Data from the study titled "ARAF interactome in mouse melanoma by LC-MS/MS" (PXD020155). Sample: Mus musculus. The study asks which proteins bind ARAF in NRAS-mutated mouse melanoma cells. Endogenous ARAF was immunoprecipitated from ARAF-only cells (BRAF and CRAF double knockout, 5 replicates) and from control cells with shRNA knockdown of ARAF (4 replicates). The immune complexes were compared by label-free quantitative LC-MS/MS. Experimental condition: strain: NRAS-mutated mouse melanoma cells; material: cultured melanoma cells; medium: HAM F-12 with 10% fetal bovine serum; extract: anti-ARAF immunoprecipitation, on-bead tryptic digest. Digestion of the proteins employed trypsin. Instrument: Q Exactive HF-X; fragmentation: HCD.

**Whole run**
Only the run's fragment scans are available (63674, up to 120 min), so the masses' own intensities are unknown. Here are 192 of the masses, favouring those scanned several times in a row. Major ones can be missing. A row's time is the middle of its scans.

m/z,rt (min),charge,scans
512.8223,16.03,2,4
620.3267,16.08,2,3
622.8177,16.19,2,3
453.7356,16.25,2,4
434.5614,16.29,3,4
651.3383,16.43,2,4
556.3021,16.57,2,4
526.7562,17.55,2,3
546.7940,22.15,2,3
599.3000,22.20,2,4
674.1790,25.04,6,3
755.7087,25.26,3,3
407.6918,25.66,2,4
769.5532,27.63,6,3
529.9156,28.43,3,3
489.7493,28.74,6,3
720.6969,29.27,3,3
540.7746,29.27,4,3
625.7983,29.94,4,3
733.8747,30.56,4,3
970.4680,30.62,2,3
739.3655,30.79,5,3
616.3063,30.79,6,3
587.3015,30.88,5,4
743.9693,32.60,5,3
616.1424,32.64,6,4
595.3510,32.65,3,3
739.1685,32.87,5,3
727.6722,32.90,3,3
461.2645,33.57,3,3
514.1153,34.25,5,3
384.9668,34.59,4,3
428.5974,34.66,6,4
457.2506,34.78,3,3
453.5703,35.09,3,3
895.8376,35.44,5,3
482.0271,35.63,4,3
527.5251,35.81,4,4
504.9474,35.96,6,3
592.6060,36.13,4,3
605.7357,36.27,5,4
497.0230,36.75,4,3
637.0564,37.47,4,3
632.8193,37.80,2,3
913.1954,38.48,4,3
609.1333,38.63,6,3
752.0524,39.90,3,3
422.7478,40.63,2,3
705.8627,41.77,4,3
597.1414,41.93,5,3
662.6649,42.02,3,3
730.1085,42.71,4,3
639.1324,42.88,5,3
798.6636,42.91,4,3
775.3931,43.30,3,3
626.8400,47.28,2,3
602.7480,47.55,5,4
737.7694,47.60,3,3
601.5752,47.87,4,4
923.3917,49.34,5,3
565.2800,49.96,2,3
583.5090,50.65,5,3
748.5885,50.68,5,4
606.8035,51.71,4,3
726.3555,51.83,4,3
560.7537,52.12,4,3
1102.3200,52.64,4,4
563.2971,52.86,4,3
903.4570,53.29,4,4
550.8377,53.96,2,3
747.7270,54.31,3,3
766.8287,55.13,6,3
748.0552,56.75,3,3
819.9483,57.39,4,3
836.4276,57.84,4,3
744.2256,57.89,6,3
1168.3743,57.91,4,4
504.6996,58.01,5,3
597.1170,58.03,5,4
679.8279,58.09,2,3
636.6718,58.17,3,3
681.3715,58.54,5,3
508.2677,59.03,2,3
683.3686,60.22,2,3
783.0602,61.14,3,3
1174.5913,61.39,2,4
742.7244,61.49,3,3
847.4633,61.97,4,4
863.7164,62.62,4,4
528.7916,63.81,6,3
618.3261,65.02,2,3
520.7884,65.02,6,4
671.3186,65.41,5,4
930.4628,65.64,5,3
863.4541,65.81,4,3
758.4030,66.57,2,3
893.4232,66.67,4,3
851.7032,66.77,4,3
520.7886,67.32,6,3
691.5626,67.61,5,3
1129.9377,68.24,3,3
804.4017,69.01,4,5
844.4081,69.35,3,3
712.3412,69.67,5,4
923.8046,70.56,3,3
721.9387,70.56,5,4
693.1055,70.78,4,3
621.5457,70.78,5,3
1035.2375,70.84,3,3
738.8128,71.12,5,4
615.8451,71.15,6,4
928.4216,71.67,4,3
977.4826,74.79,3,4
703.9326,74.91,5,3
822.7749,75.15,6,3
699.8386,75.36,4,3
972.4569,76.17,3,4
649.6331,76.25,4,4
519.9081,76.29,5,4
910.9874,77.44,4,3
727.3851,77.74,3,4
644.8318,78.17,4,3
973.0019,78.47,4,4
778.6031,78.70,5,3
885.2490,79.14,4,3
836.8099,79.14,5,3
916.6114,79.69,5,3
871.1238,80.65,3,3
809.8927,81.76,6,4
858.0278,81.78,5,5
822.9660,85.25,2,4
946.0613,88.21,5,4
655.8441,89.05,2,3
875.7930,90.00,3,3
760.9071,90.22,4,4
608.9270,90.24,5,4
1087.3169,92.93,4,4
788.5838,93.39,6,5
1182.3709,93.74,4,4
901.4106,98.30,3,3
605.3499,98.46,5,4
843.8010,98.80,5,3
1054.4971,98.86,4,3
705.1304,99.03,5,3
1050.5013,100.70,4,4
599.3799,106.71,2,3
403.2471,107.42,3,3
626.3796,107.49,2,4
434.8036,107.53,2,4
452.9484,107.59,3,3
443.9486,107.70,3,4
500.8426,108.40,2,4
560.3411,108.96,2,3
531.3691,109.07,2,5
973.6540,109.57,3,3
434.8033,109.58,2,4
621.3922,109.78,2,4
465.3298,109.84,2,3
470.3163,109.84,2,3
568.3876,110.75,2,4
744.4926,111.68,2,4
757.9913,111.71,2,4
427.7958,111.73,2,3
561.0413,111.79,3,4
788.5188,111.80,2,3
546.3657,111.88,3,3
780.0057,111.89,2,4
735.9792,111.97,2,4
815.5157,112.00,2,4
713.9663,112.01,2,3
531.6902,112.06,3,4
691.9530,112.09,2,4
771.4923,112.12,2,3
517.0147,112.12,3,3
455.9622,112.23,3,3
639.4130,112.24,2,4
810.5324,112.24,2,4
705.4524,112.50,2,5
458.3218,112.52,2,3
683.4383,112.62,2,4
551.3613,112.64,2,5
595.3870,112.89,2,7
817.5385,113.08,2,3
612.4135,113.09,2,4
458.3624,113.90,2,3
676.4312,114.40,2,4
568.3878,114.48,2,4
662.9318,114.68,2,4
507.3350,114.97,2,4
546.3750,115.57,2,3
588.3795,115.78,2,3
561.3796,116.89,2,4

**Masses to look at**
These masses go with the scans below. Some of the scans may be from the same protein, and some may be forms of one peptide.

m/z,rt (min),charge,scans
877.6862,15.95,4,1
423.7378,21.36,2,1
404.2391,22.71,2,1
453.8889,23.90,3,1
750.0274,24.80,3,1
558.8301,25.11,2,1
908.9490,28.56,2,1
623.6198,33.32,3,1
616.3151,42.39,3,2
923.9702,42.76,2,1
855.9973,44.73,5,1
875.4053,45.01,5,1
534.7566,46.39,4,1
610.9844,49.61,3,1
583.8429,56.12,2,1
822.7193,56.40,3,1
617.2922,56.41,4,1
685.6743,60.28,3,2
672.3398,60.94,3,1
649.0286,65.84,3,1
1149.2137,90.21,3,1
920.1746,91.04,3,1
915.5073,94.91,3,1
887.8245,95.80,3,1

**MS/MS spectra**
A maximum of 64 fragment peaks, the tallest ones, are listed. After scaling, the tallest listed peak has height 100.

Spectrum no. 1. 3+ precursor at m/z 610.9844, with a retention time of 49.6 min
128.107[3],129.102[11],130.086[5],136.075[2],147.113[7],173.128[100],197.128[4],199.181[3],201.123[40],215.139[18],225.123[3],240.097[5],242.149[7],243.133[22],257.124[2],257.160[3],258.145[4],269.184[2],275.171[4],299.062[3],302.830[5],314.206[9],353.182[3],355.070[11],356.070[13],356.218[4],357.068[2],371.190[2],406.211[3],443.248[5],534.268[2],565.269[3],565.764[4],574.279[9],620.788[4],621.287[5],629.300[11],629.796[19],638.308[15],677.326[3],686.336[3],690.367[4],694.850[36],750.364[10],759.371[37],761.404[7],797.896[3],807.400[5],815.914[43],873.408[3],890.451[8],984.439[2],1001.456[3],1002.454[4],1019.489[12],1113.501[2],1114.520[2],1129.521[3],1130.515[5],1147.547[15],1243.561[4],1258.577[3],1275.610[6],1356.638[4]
Call: SLLEIQQEEARQMQK, secure, 99%
Protein: GRB10-interacting GYF protein 2 (Gigyf2, Q6Y7W8)
Peak labels: 129.102 y1-H2O, 130.086 y1-NH3, 147.113 y1, 173.128 a2, 201.123 b2, 215.139 internal LE-CO, 225.123 internal LE-H2O, 242.149 internal IQ, 243.133 internal LE, 257.124 internal QQ, 257.160 y2-H2O, 258.145 y2-NH3, 275.171 y2, 314.206 b3, 353.182 internal EIQ-H2O, 356.218 internal LLE, 371.190 internal EIQ, 406.211 y3, 443.248 b4, 534.268 y4, 565.269 y9-H2O^2, 565.764 y9-NH3^2, 574.279 y9^2, 629.300 y10-H2O^2, 629.796 y10-NH3^2, 638.308 y10^2, 686.336 y11-NH3^2, 690.367 y5, 694.850 y11^2, 750.364 y12-H2O^2, 759.371 y12^2, 761.404 y6, 807.400 y13-NH3^2, 815.914 y13^2, 890.451 y7, 1019.489 y8, 1130.515 y9-NH3, 1147.547 y9, 1258.577 y10-NH3, 1275.610 y10

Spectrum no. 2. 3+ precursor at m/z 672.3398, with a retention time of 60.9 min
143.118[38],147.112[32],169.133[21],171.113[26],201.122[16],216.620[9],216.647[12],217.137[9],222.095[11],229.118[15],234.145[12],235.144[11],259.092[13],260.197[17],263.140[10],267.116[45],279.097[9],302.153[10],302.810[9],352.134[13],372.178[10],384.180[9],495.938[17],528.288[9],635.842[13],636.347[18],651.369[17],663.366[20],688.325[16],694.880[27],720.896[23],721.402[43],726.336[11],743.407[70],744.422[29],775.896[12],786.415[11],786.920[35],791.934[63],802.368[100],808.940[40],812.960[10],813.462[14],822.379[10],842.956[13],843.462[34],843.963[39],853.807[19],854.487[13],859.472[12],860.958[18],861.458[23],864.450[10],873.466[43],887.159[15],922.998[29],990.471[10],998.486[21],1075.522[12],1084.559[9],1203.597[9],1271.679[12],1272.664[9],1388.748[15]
Call: MYGLSFLKENYSHLNAK, probable, 90%
Protein: PHD finger protein 20-like protein 1 (Phf20l1, Q8CCJ9)
Peak labels: 147.112 y1, 201.122 y2-NH3, 267.116 a2, 352.134 b3, 651.369 y6-H2O, 775.896 y13^2, 860.958 y15^2, 861.458 y15^2 13C, 1075.522 y9, 1203.597 y10

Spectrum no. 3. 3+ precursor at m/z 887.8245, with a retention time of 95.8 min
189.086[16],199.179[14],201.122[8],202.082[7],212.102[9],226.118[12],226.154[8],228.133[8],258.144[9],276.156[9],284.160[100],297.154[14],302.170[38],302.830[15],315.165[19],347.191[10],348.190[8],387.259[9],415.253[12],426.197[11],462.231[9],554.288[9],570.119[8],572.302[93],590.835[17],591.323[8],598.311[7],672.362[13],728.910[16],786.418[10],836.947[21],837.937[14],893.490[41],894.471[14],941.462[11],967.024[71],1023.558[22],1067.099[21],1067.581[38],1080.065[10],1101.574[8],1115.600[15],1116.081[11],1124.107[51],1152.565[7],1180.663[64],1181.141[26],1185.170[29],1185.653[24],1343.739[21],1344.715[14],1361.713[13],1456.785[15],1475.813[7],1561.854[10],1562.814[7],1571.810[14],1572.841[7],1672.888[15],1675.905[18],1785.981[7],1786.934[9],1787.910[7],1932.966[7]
Call: STLINSLFLTDLYPERIIPGAAEK, secure, 99%
Protein: Septin-2 (Septin2, P42208)
Peak labels: 189.086 b2, 201.122 internal SL, 202.082 internal NS, 226.118 internal PGA, 228.133 internal IN, 258.144 y2-H2O, 276.156 y2, 284.160 b3-H2O, 297.154 internal PGAA, 302.170 b3, 315.165 internal INS, 347.191 y3, 348.190 internal SLF, 387.259 a4, 415.253 b4, 426.197 internal PGAAE, 462.231 internal NSLF, 554.288 y6-H2O, 572.302 y6, 590.835 y11^2, 598.311 b6-H2O, 672.362 y12^2, 728.910 y13^2, 786.418 y14^2, 836.947 y15^2, 893.490 y16^2, 967.024 y17^2, 1023.558 y18^2, 1115.600 y20-NH3^2, 1124.107 y20^2, 1180.663 y11, 1343.739 y12, 1672.888 y15, 1785.981 y16

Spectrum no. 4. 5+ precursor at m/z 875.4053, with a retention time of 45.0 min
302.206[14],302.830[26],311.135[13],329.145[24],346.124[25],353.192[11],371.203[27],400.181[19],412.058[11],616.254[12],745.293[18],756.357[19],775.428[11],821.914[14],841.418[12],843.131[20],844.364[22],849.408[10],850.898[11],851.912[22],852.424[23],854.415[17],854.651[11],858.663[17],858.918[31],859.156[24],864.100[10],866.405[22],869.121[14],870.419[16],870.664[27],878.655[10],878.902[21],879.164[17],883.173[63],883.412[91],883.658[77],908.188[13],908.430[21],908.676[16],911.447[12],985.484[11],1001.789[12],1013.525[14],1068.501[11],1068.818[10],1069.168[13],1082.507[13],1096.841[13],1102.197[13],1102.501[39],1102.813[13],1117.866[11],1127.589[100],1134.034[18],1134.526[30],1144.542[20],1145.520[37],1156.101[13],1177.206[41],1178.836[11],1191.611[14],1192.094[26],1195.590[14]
Call: no reliable match

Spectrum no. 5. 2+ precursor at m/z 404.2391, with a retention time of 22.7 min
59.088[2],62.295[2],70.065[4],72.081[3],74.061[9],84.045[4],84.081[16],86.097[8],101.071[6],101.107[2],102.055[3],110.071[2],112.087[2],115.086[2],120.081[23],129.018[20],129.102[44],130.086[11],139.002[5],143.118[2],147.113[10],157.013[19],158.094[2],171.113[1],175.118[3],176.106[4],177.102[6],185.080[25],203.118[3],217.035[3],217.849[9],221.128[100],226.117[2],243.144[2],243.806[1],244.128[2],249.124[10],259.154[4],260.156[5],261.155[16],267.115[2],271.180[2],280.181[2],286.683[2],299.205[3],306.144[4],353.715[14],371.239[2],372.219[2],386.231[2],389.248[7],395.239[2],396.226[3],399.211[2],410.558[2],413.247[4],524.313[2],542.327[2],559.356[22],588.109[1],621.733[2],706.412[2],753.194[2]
Call: TFGLKNK, secure, 99%
Protein: Zinc finger CCCH domain-containing protein 15 (Zc3h15, Q3TIV5)
Peak labels: 74.061 a1, 84.081 Imm-K-NH3, 86.097 Imm-L/I, 101.107 Imm-K, 120.081 Imm-F, 129.102 y1-H2O, 130.086 y1-NH3, 143.118 internal GL-CO, 147.113 y1, 171.113 internal GL, 221.128 a2, 243.144 y2-H2O, 244.128 y2-NH3, 249.124 b2, 261.155 y2, 280.181 y5^2, 299.205 internal GLK, 306.144 b3, 353.715 y6^2, 371.239 y3-H2O, 372.219 y3-NH3, 389.248 y3, 395.239 prec-H2O^2, 413.247 internal GLKN, 542.327 y5-NH3, 559.356 y5

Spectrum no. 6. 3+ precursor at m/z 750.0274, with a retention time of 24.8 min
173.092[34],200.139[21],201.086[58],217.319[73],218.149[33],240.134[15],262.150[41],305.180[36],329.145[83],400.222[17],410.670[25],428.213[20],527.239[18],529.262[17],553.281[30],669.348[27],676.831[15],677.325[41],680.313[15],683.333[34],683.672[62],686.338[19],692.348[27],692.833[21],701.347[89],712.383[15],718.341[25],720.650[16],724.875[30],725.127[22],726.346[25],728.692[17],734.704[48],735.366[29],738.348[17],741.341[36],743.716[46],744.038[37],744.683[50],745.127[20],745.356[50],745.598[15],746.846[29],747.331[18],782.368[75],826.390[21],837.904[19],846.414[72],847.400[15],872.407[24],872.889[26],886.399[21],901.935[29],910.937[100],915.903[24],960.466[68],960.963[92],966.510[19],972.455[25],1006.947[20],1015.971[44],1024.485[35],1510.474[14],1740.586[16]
Call: AEQVEKAEEENRSENSLSAK, secure, 99%
Protein: GRB10-interacting GYF protein 2 (Gigyf2, Q6Y7W8)
Peak labels: 173.092 a2, 200.139 y2-H2O, 201.086 b2, 218.149 y2, 305.180 y3, 329.145 b3, 428.213 b4, 553.281 y10^2, 683.333 y18^3, 683.672 y18^3 13C, 726.346 y19^3, 738.348 y13-NH3^2, 744.038 prec-H2O^3, 746.846 y13^2, 782.368 y14^2, 837.904 y15-NH3^2, 846.414 y15^2, 872.407 b15^2, 901.935 y16-H2O^2, 910.937 y16^2, 915.903 b16^2, 960.466 y17^2, 960.963 y17^2 13C, 972.455 b17^2, 1006.947 b18-H2O^2, 1015.971 b18^2, 1024.485 y18^2

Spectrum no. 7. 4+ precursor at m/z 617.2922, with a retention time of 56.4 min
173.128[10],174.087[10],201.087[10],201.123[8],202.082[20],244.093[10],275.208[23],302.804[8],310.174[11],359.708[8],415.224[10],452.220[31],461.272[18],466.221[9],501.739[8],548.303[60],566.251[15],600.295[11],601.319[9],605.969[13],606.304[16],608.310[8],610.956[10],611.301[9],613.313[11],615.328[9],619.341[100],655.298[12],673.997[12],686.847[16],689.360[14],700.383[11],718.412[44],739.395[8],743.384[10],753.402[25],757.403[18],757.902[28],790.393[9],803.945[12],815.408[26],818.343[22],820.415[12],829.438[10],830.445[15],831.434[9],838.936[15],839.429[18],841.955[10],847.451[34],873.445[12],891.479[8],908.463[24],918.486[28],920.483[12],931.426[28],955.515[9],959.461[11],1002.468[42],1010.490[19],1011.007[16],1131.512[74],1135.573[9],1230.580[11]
Call: NSNMGFWDDAVKEVGPRNSTNK, probable, 90%
Protein: GRB10-interacting GYF protein 2 (Gigyf2, Q6Y7W8)
Peak labels: 174.087 a2, 202.082 b2, 605.969 y16^3, 606.304 y16^3 13C, 615.328 y11^2, 673.997 y18^3, 700.383 y13^2, 757.902 y14^2, 815.408 y15^2, 873.445 y8, 1010.490 y18^2
Looks chimeric with: GDYYRYLAEVASGEKK (3+), giving 275.208 y2, 461.272 y4, 548.303 y5, 619.341 y6, 818.343 b6, 847.451 y8, 918.486 y9, 931.426 b7, 1002.468 b8, 1230.580 b10

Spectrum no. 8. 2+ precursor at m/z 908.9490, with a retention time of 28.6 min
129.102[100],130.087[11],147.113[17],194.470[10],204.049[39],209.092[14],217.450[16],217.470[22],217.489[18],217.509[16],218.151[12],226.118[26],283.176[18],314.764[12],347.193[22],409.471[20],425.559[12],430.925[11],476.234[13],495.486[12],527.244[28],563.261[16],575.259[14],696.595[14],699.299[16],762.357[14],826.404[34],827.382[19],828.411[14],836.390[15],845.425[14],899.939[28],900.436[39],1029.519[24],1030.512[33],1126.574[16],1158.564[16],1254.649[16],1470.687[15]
Call: FGQQNPRQVAQSEAEK, secure, 99%
Protein: Zinc finger CCCH domain-containing protein 15 (Zc3h15, Q3TIV5)
Peak labels: 129.102 y1-H2O, 130.087 y1-NH3, 147.113 y1, 347.193 y3, 476.234 y4, 563.261 y5, 575.259 b5, 762.357 y7, 826.404 y15-H2O^2, 827.382 b15-NH3^2, 828.411 b7, 899.939 prec-H2O^2, 900.436 prec-NH3^2, 1126.574 b10, 1254.649 b11, 1470.687 b13

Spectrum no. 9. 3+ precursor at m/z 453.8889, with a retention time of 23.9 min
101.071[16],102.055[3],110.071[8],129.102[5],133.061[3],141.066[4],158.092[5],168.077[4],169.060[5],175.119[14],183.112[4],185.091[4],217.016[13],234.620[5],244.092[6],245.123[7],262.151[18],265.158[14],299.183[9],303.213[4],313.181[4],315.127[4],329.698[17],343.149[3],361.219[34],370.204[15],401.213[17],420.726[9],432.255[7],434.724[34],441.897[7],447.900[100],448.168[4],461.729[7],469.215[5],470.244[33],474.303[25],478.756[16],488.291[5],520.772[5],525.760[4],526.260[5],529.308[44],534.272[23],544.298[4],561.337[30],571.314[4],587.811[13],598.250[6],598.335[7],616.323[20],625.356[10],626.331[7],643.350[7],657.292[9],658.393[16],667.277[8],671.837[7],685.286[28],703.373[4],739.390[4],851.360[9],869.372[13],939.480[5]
Call: DQDQAVAEAERK, probable, 90%
Protein: PHD finger protein 20-like protein 1 (Phf20l1, Q8CCJ9)
Peak labels: 101.071 Imm-Q, 102.055 Imm-E, 129.102 y1-H2O, 244.092 b2, 303.213 y2, 432.255 y3, 703.373 y6
Looks chimeric with: LRAFHNEAQVNPERK (4+), giving 529.308 y4, 625.356 b5, 643.350 y5, 939.480 b8

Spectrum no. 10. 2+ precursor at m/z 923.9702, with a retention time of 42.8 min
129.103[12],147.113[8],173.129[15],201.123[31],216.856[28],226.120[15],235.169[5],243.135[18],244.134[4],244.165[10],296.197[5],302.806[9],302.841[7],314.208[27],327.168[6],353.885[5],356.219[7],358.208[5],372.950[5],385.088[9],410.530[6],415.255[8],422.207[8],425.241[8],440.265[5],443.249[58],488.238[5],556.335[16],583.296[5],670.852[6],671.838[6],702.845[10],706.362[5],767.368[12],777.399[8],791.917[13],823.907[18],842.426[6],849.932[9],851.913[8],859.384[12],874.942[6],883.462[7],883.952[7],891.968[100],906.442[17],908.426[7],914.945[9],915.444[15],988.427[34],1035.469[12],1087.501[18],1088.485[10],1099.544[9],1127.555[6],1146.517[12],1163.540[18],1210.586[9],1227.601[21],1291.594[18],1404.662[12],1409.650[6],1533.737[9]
Compared with scan 1, this peptide measures about 15.99 Da heavier. Recurring here: that scan's b2, b3, b4 and y1. Moved by the same mass: that scan's y3 to 422.207, y5 to 706.362, y6 to 777.399, y7 to 906.442, y8 to 1035.469.
Call: SLLEIQQEEARQM(ox)QK, secure, 99%
Protein: GRB10-interacting GYF protein 2 (Gigyf2, Q6Y7W8)
Peak labels: 129.103 y1-H2O, 147.113 y1, 173.129 a2, 201.123 b2, 243.135 internal LE, 296.197 b3-H2O, 314.208 b3, 356.219 internal LLE, 358.208 y3-CH4SO, 415.255 a4, 422.207 y3, 425.241 b4-H2O, 443.249 b4, 556.335 b5, 702.845 y11^2, 706.362 y5, 767.368 y12^2, 777.399 y6, 823.907 y13^2, 891.968 prec-CH4SO^2, 906.442 y7, 915.444 prec-NH3^2, 1035.469 y8, 1099.544 y9-CH4SO, 1146.517 y9-NH3, 1163.540 y9, 1227.601 y10-CH4SO, 1291.594 y10, 1404.662 y11, 1533.737 y12

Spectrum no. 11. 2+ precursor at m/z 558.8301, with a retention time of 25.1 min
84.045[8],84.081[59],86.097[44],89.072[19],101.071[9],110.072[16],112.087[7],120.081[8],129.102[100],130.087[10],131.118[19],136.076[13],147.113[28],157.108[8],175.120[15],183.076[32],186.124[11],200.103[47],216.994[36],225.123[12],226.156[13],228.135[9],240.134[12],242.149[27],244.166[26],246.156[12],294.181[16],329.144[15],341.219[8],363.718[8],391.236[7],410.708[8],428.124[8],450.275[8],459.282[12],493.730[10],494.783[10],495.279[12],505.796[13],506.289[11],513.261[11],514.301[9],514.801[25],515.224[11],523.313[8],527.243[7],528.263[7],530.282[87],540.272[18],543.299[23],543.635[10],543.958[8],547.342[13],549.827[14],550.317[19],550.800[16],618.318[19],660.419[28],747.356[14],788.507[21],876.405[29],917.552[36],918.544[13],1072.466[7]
Call: AQEKLRFPK, secure, 99%
Protein: Corepressor interacting with RBPJ 1 (Cir1, Q9DA19)
Peak labels: 84.045 Imm-E-H2O, 84.081 Imm-K-NH3, 86.097 Imm-L/I, 101.071 Imm-Q, 112.087 Imm-R-NH3, 120.081 Imm-F, 129.102 y1-H2O, 130.087 y1-NH3, 147.113 y1, 183.076 b2-NH3, 200.103 b2, 226.156 y2-H2O, 244.166 y2, 329.144 b3, 363.718 b6^2, 391.236 y3, 450.275 y7-H2O^2, 459.282 y7^2, 514.301 y8-H2O^2, 514.801 y8-NH3^2, 523.313 y8^2, 547.342 y4, 549.827 prec-H2O^2, 550.317 prec-NH3^2, 660.419 y5, 788.507 y6, 917.552 y7

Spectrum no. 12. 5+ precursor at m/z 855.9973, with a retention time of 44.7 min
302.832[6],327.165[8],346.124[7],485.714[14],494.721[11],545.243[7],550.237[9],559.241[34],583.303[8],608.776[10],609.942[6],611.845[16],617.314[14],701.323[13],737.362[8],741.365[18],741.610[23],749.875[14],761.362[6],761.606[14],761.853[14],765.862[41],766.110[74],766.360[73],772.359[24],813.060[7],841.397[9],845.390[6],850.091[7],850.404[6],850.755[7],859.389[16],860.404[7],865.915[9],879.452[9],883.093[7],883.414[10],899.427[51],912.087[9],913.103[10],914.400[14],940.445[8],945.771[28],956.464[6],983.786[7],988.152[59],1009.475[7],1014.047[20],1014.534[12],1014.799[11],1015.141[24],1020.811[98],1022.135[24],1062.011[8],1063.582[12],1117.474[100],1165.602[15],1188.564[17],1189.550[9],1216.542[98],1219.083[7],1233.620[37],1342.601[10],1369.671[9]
Call: TDRAGAEASEEVPQTS(ph)LSSARPGTPSDHQPQEATQFERK, outside chance, 25%; alternatively TDRAGAEASEEVPQTSLS(ph)SARPGTPSDHQPQEATQFERK, outside chance, 20%; alternatively TDRAGAEASEEVPQTSLSS(ph)ARPGTPSDHQPQEATQFERK, outside chance, 20%; alternatively TDRAGAEASEEVPQTSLSSARPGT(ph)PSDHQPQEATQFERK, outside chance, 15%
Protein: GRB10-interacting GYF protein 2 (Gigyf2, Q6Y7W8), if the peptide is right
Peak labels (best match): 327.165 internal PQT, 346.124 internal SEE, 485.714 b10-H2O^2, 494.721 b10^2, 550.237 b11-H2O^2, 559.241 b11^2, 608.776 b12^2, 617.314 y10^2, 701.323 b7, 741.365 y12-NH3^2, 749.875 y12^2, 772.359 b8, 859.389 b9, 899.427 y15^2, 912.087 y24^3, 945.771 y25^3, 1020.811 y27^3, 1117.474 b11, 1216.542 b12, 1219.083 y22-NH3^2, 1233.620 y10

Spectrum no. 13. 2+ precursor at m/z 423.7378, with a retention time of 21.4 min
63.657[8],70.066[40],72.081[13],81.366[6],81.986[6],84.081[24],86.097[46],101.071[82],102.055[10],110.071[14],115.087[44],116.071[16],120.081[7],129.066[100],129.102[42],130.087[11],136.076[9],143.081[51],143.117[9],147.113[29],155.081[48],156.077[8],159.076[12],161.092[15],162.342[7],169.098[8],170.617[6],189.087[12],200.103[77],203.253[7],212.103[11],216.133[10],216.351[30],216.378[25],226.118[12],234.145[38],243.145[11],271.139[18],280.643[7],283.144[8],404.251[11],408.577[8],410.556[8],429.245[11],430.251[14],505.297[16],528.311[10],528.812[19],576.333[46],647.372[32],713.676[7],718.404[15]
Call: GAAAATGISK, secure, 99%
Protein: PHD finger protein 20-like protein 1 (Phf20l1, Q8CCJ9)
Peak labels: 84.081 Imm-K-NH3, 86.097 Imm-L/I, 101.071 a2, 115.087 internal AA-CO, 129.066 b2, 129.102 y1-H2O, 130.087 y1-NH3, 143.081 internal AA, 147.113 y1, 159.076 internal TG, 200.103 b3, 216.133 y2-H2O, 234.145 y2, 243.145 a4, 271.139 b4, 404.251 y4, 505.297 y5, 576.333 y6, 647.372 y7, 718.404 y8

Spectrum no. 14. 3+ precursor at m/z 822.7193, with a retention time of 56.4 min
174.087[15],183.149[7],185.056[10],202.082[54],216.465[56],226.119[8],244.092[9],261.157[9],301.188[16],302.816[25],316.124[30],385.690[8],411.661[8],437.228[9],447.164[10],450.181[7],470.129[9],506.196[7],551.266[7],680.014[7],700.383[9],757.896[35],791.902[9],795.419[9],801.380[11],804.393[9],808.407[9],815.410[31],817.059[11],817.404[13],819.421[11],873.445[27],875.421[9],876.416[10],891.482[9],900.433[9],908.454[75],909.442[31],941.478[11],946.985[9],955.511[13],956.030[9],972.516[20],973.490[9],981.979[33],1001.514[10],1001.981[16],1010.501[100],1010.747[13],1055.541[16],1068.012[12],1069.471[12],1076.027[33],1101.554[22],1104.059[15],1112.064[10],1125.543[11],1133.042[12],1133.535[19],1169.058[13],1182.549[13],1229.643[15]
The same neutral mass as scan 7, at another charge and at about the same time. The peaks in common include that scan's b2, y8, y13^2, y14^2, y15^2 and y18^2.
Call: NSNMGFWDDAVKEVGPRNSTNK, secure, 99%
Protein: GRB10-interacting GYF protein 2 (Gigyf2, Q6Y7W8)
Peak labels: 174.087 a2, 185.056 b2-NH3, 202.082 b2, 261.157 y2, 316.124 b3, 437.228 y8^2, 447.164 b4, 450.181 internal NMGF, 700.383 y13^2, 757.896 y14^2, 815.410 y15^2, 817.059 prec-NH3^3, 873.445 y8, 908.454 y16^2, 955.511 y9-NH3, 972.516 y9, 973.490 y17-NH3^2, 981.979 y17^2, 1001.981 y18-NH3^2, 1010.501 y18^2, 1076.027 y19^2, 1101.554 y10, 1133.042 y20^2, 1133.535 y20^2 13C, 1229.643 y11

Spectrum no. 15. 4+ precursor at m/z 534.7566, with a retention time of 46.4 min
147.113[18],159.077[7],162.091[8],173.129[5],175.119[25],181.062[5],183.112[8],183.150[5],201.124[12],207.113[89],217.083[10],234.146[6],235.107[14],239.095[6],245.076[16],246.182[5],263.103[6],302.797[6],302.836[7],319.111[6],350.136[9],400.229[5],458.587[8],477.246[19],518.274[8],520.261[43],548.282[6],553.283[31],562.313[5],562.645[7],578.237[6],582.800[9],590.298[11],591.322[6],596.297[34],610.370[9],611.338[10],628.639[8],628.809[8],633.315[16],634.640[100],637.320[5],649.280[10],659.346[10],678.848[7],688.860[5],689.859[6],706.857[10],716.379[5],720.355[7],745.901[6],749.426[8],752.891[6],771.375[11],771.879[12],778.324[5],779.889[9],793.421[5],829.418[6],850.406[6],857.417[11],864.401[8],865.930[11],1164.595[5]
Call: SFDEVEGVFGR(me)GGGREMHR, outside chance, 20%; alternatively SFDEVEGVFGRGGGR(me)EMHR, outside chance, 20%
Protein: GRB10-interacting GYF protein 2 (Gigyf2, Q6Y7W8), if the peptide is right
Peak labels (best match): 175.119 y1, 207.113 a2, 217.083 internal DE-CO, 235.107 b2, 245.076 internal DE, 263.103 internal FD, 350.136 b3, 477.246 y13^3, 520.261 y14^3, 553.283 y15^3, 596.297 y16^3, 628.809 y11-NH3^2, 634.640 y17^3, 637.320 y11^2, 706.857 y13-NH3^2, 771.375 y14-NH3^2, 771.879 y14-NH3^2 13C, 779.889 y14^2, 829.418 y15^2

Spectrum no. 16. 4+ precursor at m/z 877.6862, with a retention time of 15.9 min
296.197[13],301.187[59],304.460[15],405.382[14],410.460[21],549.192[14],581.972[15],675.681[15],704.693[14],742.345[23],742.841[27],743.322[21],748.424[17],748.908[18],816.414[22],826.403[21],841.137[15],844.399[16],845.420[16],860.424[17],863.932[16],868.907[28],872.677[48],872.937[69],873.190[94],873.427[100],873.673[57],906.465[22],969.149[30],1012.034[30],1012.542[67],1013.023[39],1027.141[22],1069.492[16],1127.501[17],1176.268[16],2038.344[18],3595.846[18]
Call: none found

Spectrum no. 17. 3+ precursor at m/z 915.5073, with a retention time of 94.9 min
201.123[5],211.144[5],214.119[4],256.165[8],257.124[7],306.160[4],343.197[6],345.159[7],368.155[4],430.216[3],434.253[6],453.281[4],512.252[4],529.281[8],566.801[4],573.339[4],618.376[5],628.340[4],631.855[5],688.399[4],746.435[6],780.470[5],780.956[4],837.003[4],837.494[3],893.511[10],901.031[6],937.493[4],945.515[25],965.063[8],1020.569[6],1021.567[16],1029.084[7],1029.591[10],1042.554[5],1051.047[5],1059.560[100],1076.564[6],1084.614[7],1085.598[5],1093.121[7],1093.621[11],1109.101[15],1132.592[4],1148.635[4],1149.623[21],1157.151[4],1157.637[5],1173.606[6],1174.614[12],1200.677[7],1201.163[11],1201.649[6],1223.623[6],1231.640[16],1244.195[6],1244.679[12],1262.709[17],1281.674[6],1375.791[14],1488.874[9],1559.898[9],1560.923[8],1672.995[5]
Call: AALSSQQQQQLALLLQQFQALKMR isolated at M+2, favoured, 80%; alternatively AALSSQ(deam)QQQQLALLLQQFQALKMR isolated at M+1, outside chance, 10%
Protein: GRB10-interacting GYF protein 2 (Gigyf2, Q6Y7W8)
Peak labels (best match): 256.165 b3, 306.160 y2, 343.197 b4, 434.253 y3, 566.801 y9-NH3^2, 618.376 y5, 631.855 y10^2, 688.399 y11^2, 746.435 y6, 780.470 y13^2, 837.003 y14^2, 893.511 y7, 901.031 y15^2, 965.063 y16^2, 1020.569 y17-NH3^2, 1021.567 y8, 1029.084 y17^2, 1029.591 y17^2 13C, 1084.614 y18-NH3^2, 1093.121 y18^2, 1093.621 y18^2 13C, 1132.592 y9-NH3, 1148.635 y19-NH3^2, 1149.623 y9, 1157.151 y19^2, 1200.677 y20^2, 1244.195 y21^2, 1262.709 y10, 1375.791 y11, 1488.874 y12, 1559.898 y13, 1672.995 y14

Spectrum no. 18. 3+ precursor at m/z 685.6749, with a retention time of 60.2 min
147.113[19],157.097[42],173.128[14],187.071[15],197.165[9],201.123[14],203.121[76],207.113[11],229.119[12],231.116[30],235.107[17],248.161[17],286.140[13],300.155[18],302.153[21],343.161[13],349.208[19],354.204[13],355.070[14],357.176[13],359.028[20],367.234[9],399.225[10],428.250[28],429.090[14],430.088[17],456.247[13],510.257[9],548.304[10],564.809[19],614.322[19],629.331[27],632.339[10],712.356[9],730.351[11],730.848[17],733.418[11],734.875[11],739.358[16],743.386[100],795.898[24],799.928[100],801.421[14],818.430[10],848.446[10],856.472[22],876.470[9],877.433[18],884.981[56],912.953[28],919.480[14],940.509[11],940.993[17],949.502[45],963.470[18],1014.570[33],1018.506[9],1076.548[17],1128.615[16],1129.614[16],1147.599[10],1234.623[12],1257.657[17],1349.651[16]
Call: MVAYLQDSALDDERLTSK, secure, 99%
Protein: GRB10-interacting GYF protein 2 (Gigyf2, Q6Y7W8)
Peak labels: 147.113 y1, 203.121 a2, 231.116 b2, 300.155 internal ALD, 302.153 b3, 357.176 internal LQD, 730.351 y13-H2O^2, 730.848 y13-NH3^2, 733.418 y6, 739.358 y13^2, 795.898 y14^2, 848.446 y7, 877.433 y15^2, 912.953 y16^2, 963.470 y8, 1076.548 y9, 1147.599 y10, 1234.623 y11, 1349.651 y12
Looks chimeric with: GVEGLIDIENPNRVAQTTK (3+), giving 157.097 b2, 248.161 y2, 286.140 b3, 343.161 b4, 349.208 y3, 456.247 b5, 548.304 y5, 1014.570 y9, 1128.615 y10, 1257.657 y11

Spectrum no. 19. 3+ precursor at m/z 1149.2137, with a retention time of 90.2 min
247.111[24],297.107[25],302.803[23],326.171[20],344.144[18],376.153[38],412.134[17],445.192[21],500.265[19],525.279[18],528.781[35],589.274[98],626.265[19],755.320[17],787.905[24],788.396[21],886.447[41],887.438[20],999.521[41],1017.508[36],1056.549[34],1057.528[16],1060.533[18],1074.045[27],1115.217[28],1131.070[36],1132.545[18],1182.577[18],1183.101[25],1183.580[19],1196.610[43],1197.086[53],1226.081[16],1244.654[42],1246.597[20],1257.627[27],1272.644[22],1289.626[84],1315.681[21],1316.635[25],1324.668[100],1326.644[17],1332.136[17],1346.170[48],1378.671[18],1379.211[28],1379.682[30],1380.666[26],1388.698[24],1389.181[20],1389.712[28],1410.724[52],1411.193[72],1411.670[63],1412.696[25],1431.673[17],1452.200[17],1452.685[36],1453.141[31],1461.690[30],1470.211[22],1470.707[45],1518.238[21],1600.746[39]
Call: M(ox)VRADPSLLGFSVNASSERLNMGEIETLDDY, secure, 99%
Protein: GRB10-interacting GYF protein 2 (Gigyf2, Q6Y7W8)
Peak labels: 247.111 b2, 297.107 y2, 344.144 internal LDD, 412.134 y3, 445.192 internal TLDD, 500.265 b9^2, 525.279 b5-CH4SO, 528.781 b10^2, 589.274 b5, 626.265 y5, 755.320 y6, 787.905 b15^2, 886.447 b8, 999.521 b9, 1017.508 b19^2, 1056.549 b10, 1074.045 b20^2, 1131.070 b21^2, 1196.610 b22^2, 1272.644 b12-H2O, 1289.626 b24^2, 1346.170 b25^2, 1380.666 y25^2, 1389.712 b13, 1452.200 b27-H2O^2, 1452.685 b27-NH3^2

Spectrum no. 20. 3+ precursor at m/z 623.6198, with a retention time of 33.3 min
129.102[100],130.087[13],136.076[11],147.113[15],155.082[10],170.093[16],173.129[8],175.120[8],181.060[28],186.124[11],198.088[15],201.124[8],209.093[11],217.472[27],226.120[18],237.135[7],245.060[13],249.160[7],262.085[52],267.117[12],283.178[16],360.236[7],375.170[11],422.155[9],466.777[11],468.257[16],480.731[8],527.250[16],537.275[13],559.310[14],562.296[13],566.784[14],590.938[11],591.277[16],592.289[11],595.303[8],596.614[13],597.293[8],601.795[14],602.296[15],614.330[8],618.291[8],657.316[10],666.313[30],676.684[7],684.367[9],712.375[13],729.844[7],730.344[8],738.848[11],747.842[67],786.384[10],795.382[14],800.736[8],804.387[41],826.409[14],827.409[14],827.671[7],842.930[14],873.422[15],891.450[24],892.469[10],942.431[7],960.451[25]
Call: NM(ox)LYEELSSSHSDRGK, secure, 99%
Protein: Corepressor interacting with RBPJ 1 (Cir1, Q9DA19)
Peak labels: 129.102 y1-H2O, 130.087 y1-NH3, 136.076 Imm-Y, 147.113 y1, 186.124 y2-H2O, 198.088 b2-CH4SO, 245.060 b2-NH3, 262.085 b2, 360.236 y3, 375.170 b3, 422.155 internal YEE, 480.731 y9^2, 537.275 y10^2, 562.296 y5, 601.795 y11^2, 602.296 y11^2 13C, 657.316 y12-H2O^2, 666.313 y12^2, 738.848 y13-H2O^2, 747.842 y13^2, 786.384 y7, 795.382 y14-H2O^2, 804.387 y14^2, 873.422 y8, 942.431 y9-H2O, 960.451 y9

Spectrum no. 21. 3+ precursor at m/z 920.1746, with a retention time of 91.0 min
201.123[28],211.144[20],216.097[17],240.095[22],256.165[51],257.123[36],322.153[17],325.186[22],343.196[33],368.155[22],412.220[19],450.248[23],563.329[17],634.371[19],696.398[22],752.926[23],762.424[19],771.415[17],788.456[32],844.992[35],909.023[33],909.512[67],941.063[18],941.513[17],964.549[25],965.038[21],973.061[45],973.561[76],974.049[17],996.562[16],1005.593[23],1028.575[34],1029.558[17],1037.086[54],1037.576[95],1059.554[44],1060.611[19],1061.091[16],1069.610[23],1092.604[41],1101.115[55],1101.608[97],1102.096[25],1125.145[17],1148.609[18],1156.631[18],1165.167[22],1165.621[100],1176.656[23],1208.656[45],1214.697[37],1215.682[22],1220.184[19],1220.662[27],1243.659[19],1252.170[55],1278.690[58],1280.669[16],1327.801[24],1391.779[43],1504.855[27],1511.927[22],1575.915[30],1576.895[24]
Call: AALSSQQQQQLALLLQQFQALKM(ox)R, secure, 99%
Protein: GRB10-interacting GYF protein 2 (Gigyf2, Q6Y7W8)
Peak labels: 201.123 internal LS, 216.097 internal SQ, 256.165 b3, 257.123 internal QQ, 322.153 y2, 325.186 b4-H2O, 343.196 b4, 412.220 b5-H2O, 450.248 y3, 563.329 y4, 634.371 y5, 696.398 y11^2, 752.926 y12^2, 762.424 y6, 788.456 y13^2, 844.992 y14^2, 909.023 y15^2, 909.512 y7, 964.549 y16-NH3^2, 973.061 y16^2, 973.561 y8-CH4SO, 1028.575 y17-NH3^2, 1037.086 y17^2, 1037.576 y8, 1092.604 y18-NH3^2, 1101.115 y18^2, 1101.608 y9-CH4SO, 1148.609 y9-NH3, 1156.631 y19-NH3^2, 1165.167 y19^2, 1165.621 y9, 1176.656 y20-CH4SO^2, 1208.656 y20^2, 1214.697 y10-CH4SO, 1243.659 y21-NH3^2, 1252.170 y21^2, 1278.690 y10, 1391.779 y11, 1504.855 y12, 1575.915 y13, 1576.895 b15-NH3

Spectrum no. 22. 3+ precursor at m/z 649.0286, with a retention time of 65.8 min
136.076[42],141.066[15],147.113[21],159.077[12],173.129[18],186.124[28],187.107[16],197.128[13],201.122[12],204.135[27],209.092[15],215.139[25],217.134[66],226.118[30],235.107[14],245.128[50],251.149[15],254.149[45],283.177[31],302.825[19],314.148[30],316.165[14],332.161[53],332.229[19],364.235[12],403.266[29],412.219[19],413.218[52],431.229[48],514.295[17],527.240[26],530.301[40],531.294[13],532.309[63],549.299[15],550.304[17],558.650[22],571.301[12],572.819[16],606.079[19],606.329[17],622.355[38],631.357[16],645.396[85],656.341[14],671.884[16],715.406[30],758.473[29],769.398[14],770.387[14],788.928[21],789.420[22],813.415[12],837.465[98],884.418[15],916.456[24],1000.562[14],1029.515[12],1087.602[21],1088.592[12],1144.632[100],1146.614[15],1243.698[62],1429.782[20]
Call: ASIPFSVVGSNQLIEAKGK, secure, 99%
Protein: Septin-2 (Septin2, P42208)
Peak labels: 141.066 b2-H2O, 147.113 y1, 159.077 b2, 173.129 internal SI-CO, 186.124 y2-H2O, 187.107 y2-NH3, 201.122 internal SI, 204.135 y2, 217.134 internal PF-CO, 235.107 internal FS, 245.128 internal PF, 254.149 b3-H2O, 314.148 internal PFS-H2O, 332.161 internal PFS, 332.229 y3, 403.266 y4, 431.229 internal PFSV, 514.295 y5-H2O, 532.309 y5, 572.819 y11^2, 622.355 y12^2, 645.396 y6, 671.884 y13^2, 715.406 y14^2, 758.473 y7, 788.928 y15^2, 837.465 y16^2, 1000.562 y9, 1087.602 y10, 1144.632 y11, 1243.698 y12, 1429.782 y14

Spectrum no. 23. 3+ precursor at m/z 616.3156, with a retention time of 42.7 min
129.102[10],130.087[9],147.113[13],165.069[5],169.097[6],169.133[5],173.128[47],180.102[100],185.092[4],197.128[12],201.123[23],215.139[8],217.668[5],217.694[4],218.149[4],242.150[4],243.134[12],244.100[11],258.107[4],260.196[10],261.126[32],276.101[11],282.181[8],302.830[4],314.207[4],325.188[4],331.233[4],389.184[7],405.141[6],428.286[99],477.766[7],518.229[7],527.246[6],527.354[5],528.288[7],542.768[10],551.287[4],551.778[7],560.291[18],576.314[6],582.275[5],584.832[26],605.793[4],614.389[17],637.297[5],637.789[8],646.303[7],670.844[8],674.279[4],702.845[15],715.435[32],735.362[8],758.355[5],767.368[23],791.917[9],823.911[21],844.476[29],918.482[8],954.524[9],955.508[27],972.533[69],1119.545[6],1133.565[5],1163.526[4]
The same neutral mass as scan 10, at another charge and at about the same time. Shared peaks include scan 10's b2, b3, y1, y11^2, y12^2 and y13^2.
Call: SLLEIQQEEARQM(ox)QK, probable, 90%
Protein: GRB10-interacting GYF protein 2 (Gigyf2, Q6Y7W8)
Peak labels: 129.102 y1-H2O, 130.087 y1-NH3, 147.113 y1, 173.128 a2, 201.123 b2, 314.207 b3, 582.275 y9^2, 637.297 y10-H2O^2, 637.789 y10-NH3^2, 646.303 y10^2, 670.844 y11-CH4SO^2, 702.845 y11^2, 758.355 y12-H2O^2, 767.368 y12^2, 823.911 y13^2
Looks chimeric with: IM(ox)QETSVPALK (2+), giving 260.196 y2, 261.126 b2, 331.233 y3, 389.184 b3, 428.286 y4, 518.229 b4, 527.354 y5, 614.389 y6, 715.435 y7, 844.476 y8, 972.533 y9

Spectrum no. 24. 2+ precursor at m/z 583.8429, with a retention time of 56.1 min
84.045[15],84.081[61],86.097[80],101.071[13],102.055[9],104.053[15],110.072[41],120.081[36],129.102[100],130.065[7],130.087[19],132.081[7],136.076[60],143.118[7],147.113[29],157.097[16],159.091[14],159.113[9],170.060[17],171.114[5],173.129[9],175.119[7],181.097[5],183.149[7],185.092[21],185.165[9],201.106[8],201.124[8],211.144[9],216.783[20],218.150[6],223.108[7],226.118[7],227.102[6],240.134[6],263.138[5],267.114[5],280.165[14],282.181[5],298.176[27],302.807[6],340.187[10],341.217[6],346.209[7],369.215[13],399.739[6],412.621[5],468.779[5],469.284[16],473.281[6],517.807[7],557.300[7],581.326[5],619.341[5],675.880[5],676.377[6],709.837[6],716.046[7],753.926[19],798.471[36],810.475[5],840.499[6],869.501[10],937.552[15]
Call: SPLAPELIQAK, secure, 99%
Protein: PHD finger protein 20-like protein 1 (Phf20l1, Q8CCJ9)
Peak labels: 84.045 Imm-E-H2O, 84.081 Imm-K-NH3, 86.097 Imm-L/I, 101.071 Imm-Q, 102.055 Imm-E, 129.102 y1-H2O, 130.087 y1-NH3, 147.113 y1, 157.097 a2, 185.092 b2, 201.124 y2-NH3, 218.150 y2, 280.165 b3-H2O, 282.181 internal PLA, 298.176 b3, 340.187 internal PEL, 341.217 a4, 346.209 y3, 369.215 b4, 399.739 y7^2, 581.326 internal PELIQ, 798.471 y7, 869.501 y8

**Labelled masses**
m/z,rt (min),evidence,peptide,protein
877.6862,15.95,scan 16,unassigned,-
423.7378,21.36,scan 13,GAAAATGISK,Phf20l1
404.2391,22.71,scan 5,TFGLKNK,Zc3h15
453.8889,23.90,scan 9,DQDQAVAEAERK,Phf20l1
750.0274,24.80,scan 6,AEQVEKAEEENRSENSLSAK,Gigyf2
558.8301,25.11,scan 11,AQEKLRFPK,Cir1
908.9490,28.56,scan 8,FGQQNPRQVAQSEAEK,Zc3h15
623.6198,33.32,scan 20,NM(ox)LYEELSSSHSDRGK,Cir1
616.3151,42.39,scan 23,SLLEIQQEEARQM(ox)QK,Gigyf2
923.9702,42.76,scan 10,SLLEIQQEEARQM(ox)QK,Gigyf2
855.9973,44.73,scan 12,TDRAGAEASEEVPQTS(ph)LSSARPGTPSDHQPQEATQFERK (only a guess),"Gigyf2, if the peptide is right"
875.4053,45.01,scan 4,unassigned,-
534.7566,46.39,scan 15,SFDEVEGVFGR(me)GGGREMHR (only a guess),"Gigyf2, if the peptide is right"
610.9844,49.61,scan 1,SLLEIQQEEARQMQK,Gigyf2
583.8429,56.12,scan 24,SPLAPELIQAK,Phf20l1
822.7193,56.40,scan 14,NSNMGFWDDAVKEVGPRNSTNK,Gigyf2
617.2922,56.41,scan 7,NSNMGFWDDAVKEVGPRNSTNK,Gigyf2
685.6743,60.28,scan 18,MVAYLQDSALDDERLTSK,Gigyf2
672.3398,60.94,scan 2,MYGLSFLKENYSHLNAK,Phf20l1
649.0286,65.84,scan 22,ASIPFSVVGSNQLIEAKGK,Septin2
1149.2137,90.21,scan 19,M(ox)VRADPSLLGFSVNASSERLNMGEIETLDDY,Gigyf2
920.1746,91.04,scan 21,AALSSQQQQQLALLLQQFQALKM(ox)R,Gigyf2
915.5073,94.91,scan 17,AALSSQQQQQLALLLQQFQALKMR isolated at M+2 (uncertain),Gigyf2
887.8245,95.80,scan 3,STLINSLFLTDLYPERIIPGAAEK,Septin2

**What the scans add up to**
- Scans 1, 6, 7, 10, 14, 17, 18, 19, 21 and 23: 6 peptides of GRB10-interacting GYF protein 2 (Gigyf2, Q6Y7W8). These scans cover residues 403-422, 499-516, 647-670, 1003-1017, 1079-1100 and 1261-1291 of its 1291 residues. Scans 12 and 15 may belong here too.
- Scans 2, 9, 13 and 24: 4 peptides of PHD finger protein 20-like protein 1 (Phf20l1, Q8CCJ9). These scans cover residues 368-378, 521-530, 750-766 and 814-825 of its 1013 residues.
- Scans 3 and 22: 2 peptides of Septin-2 (Septin2, P42208). These scans cover residues 51-74 and 233-251 of its 361 residues.
- Scans 5 and 8: 2 peptides of Zinc finger CCCH domain-containing protein 15 (Zc3h15, Q3TIV5). These scans cover residues 28-34 and 52-67 of its 426 residues.
- Scans 11 and 20: 2 peptides of Corepressor interacting with RBPJ 1 (Cir1, Q9DA19). These scans cover residues 330-354 of its 450 residues.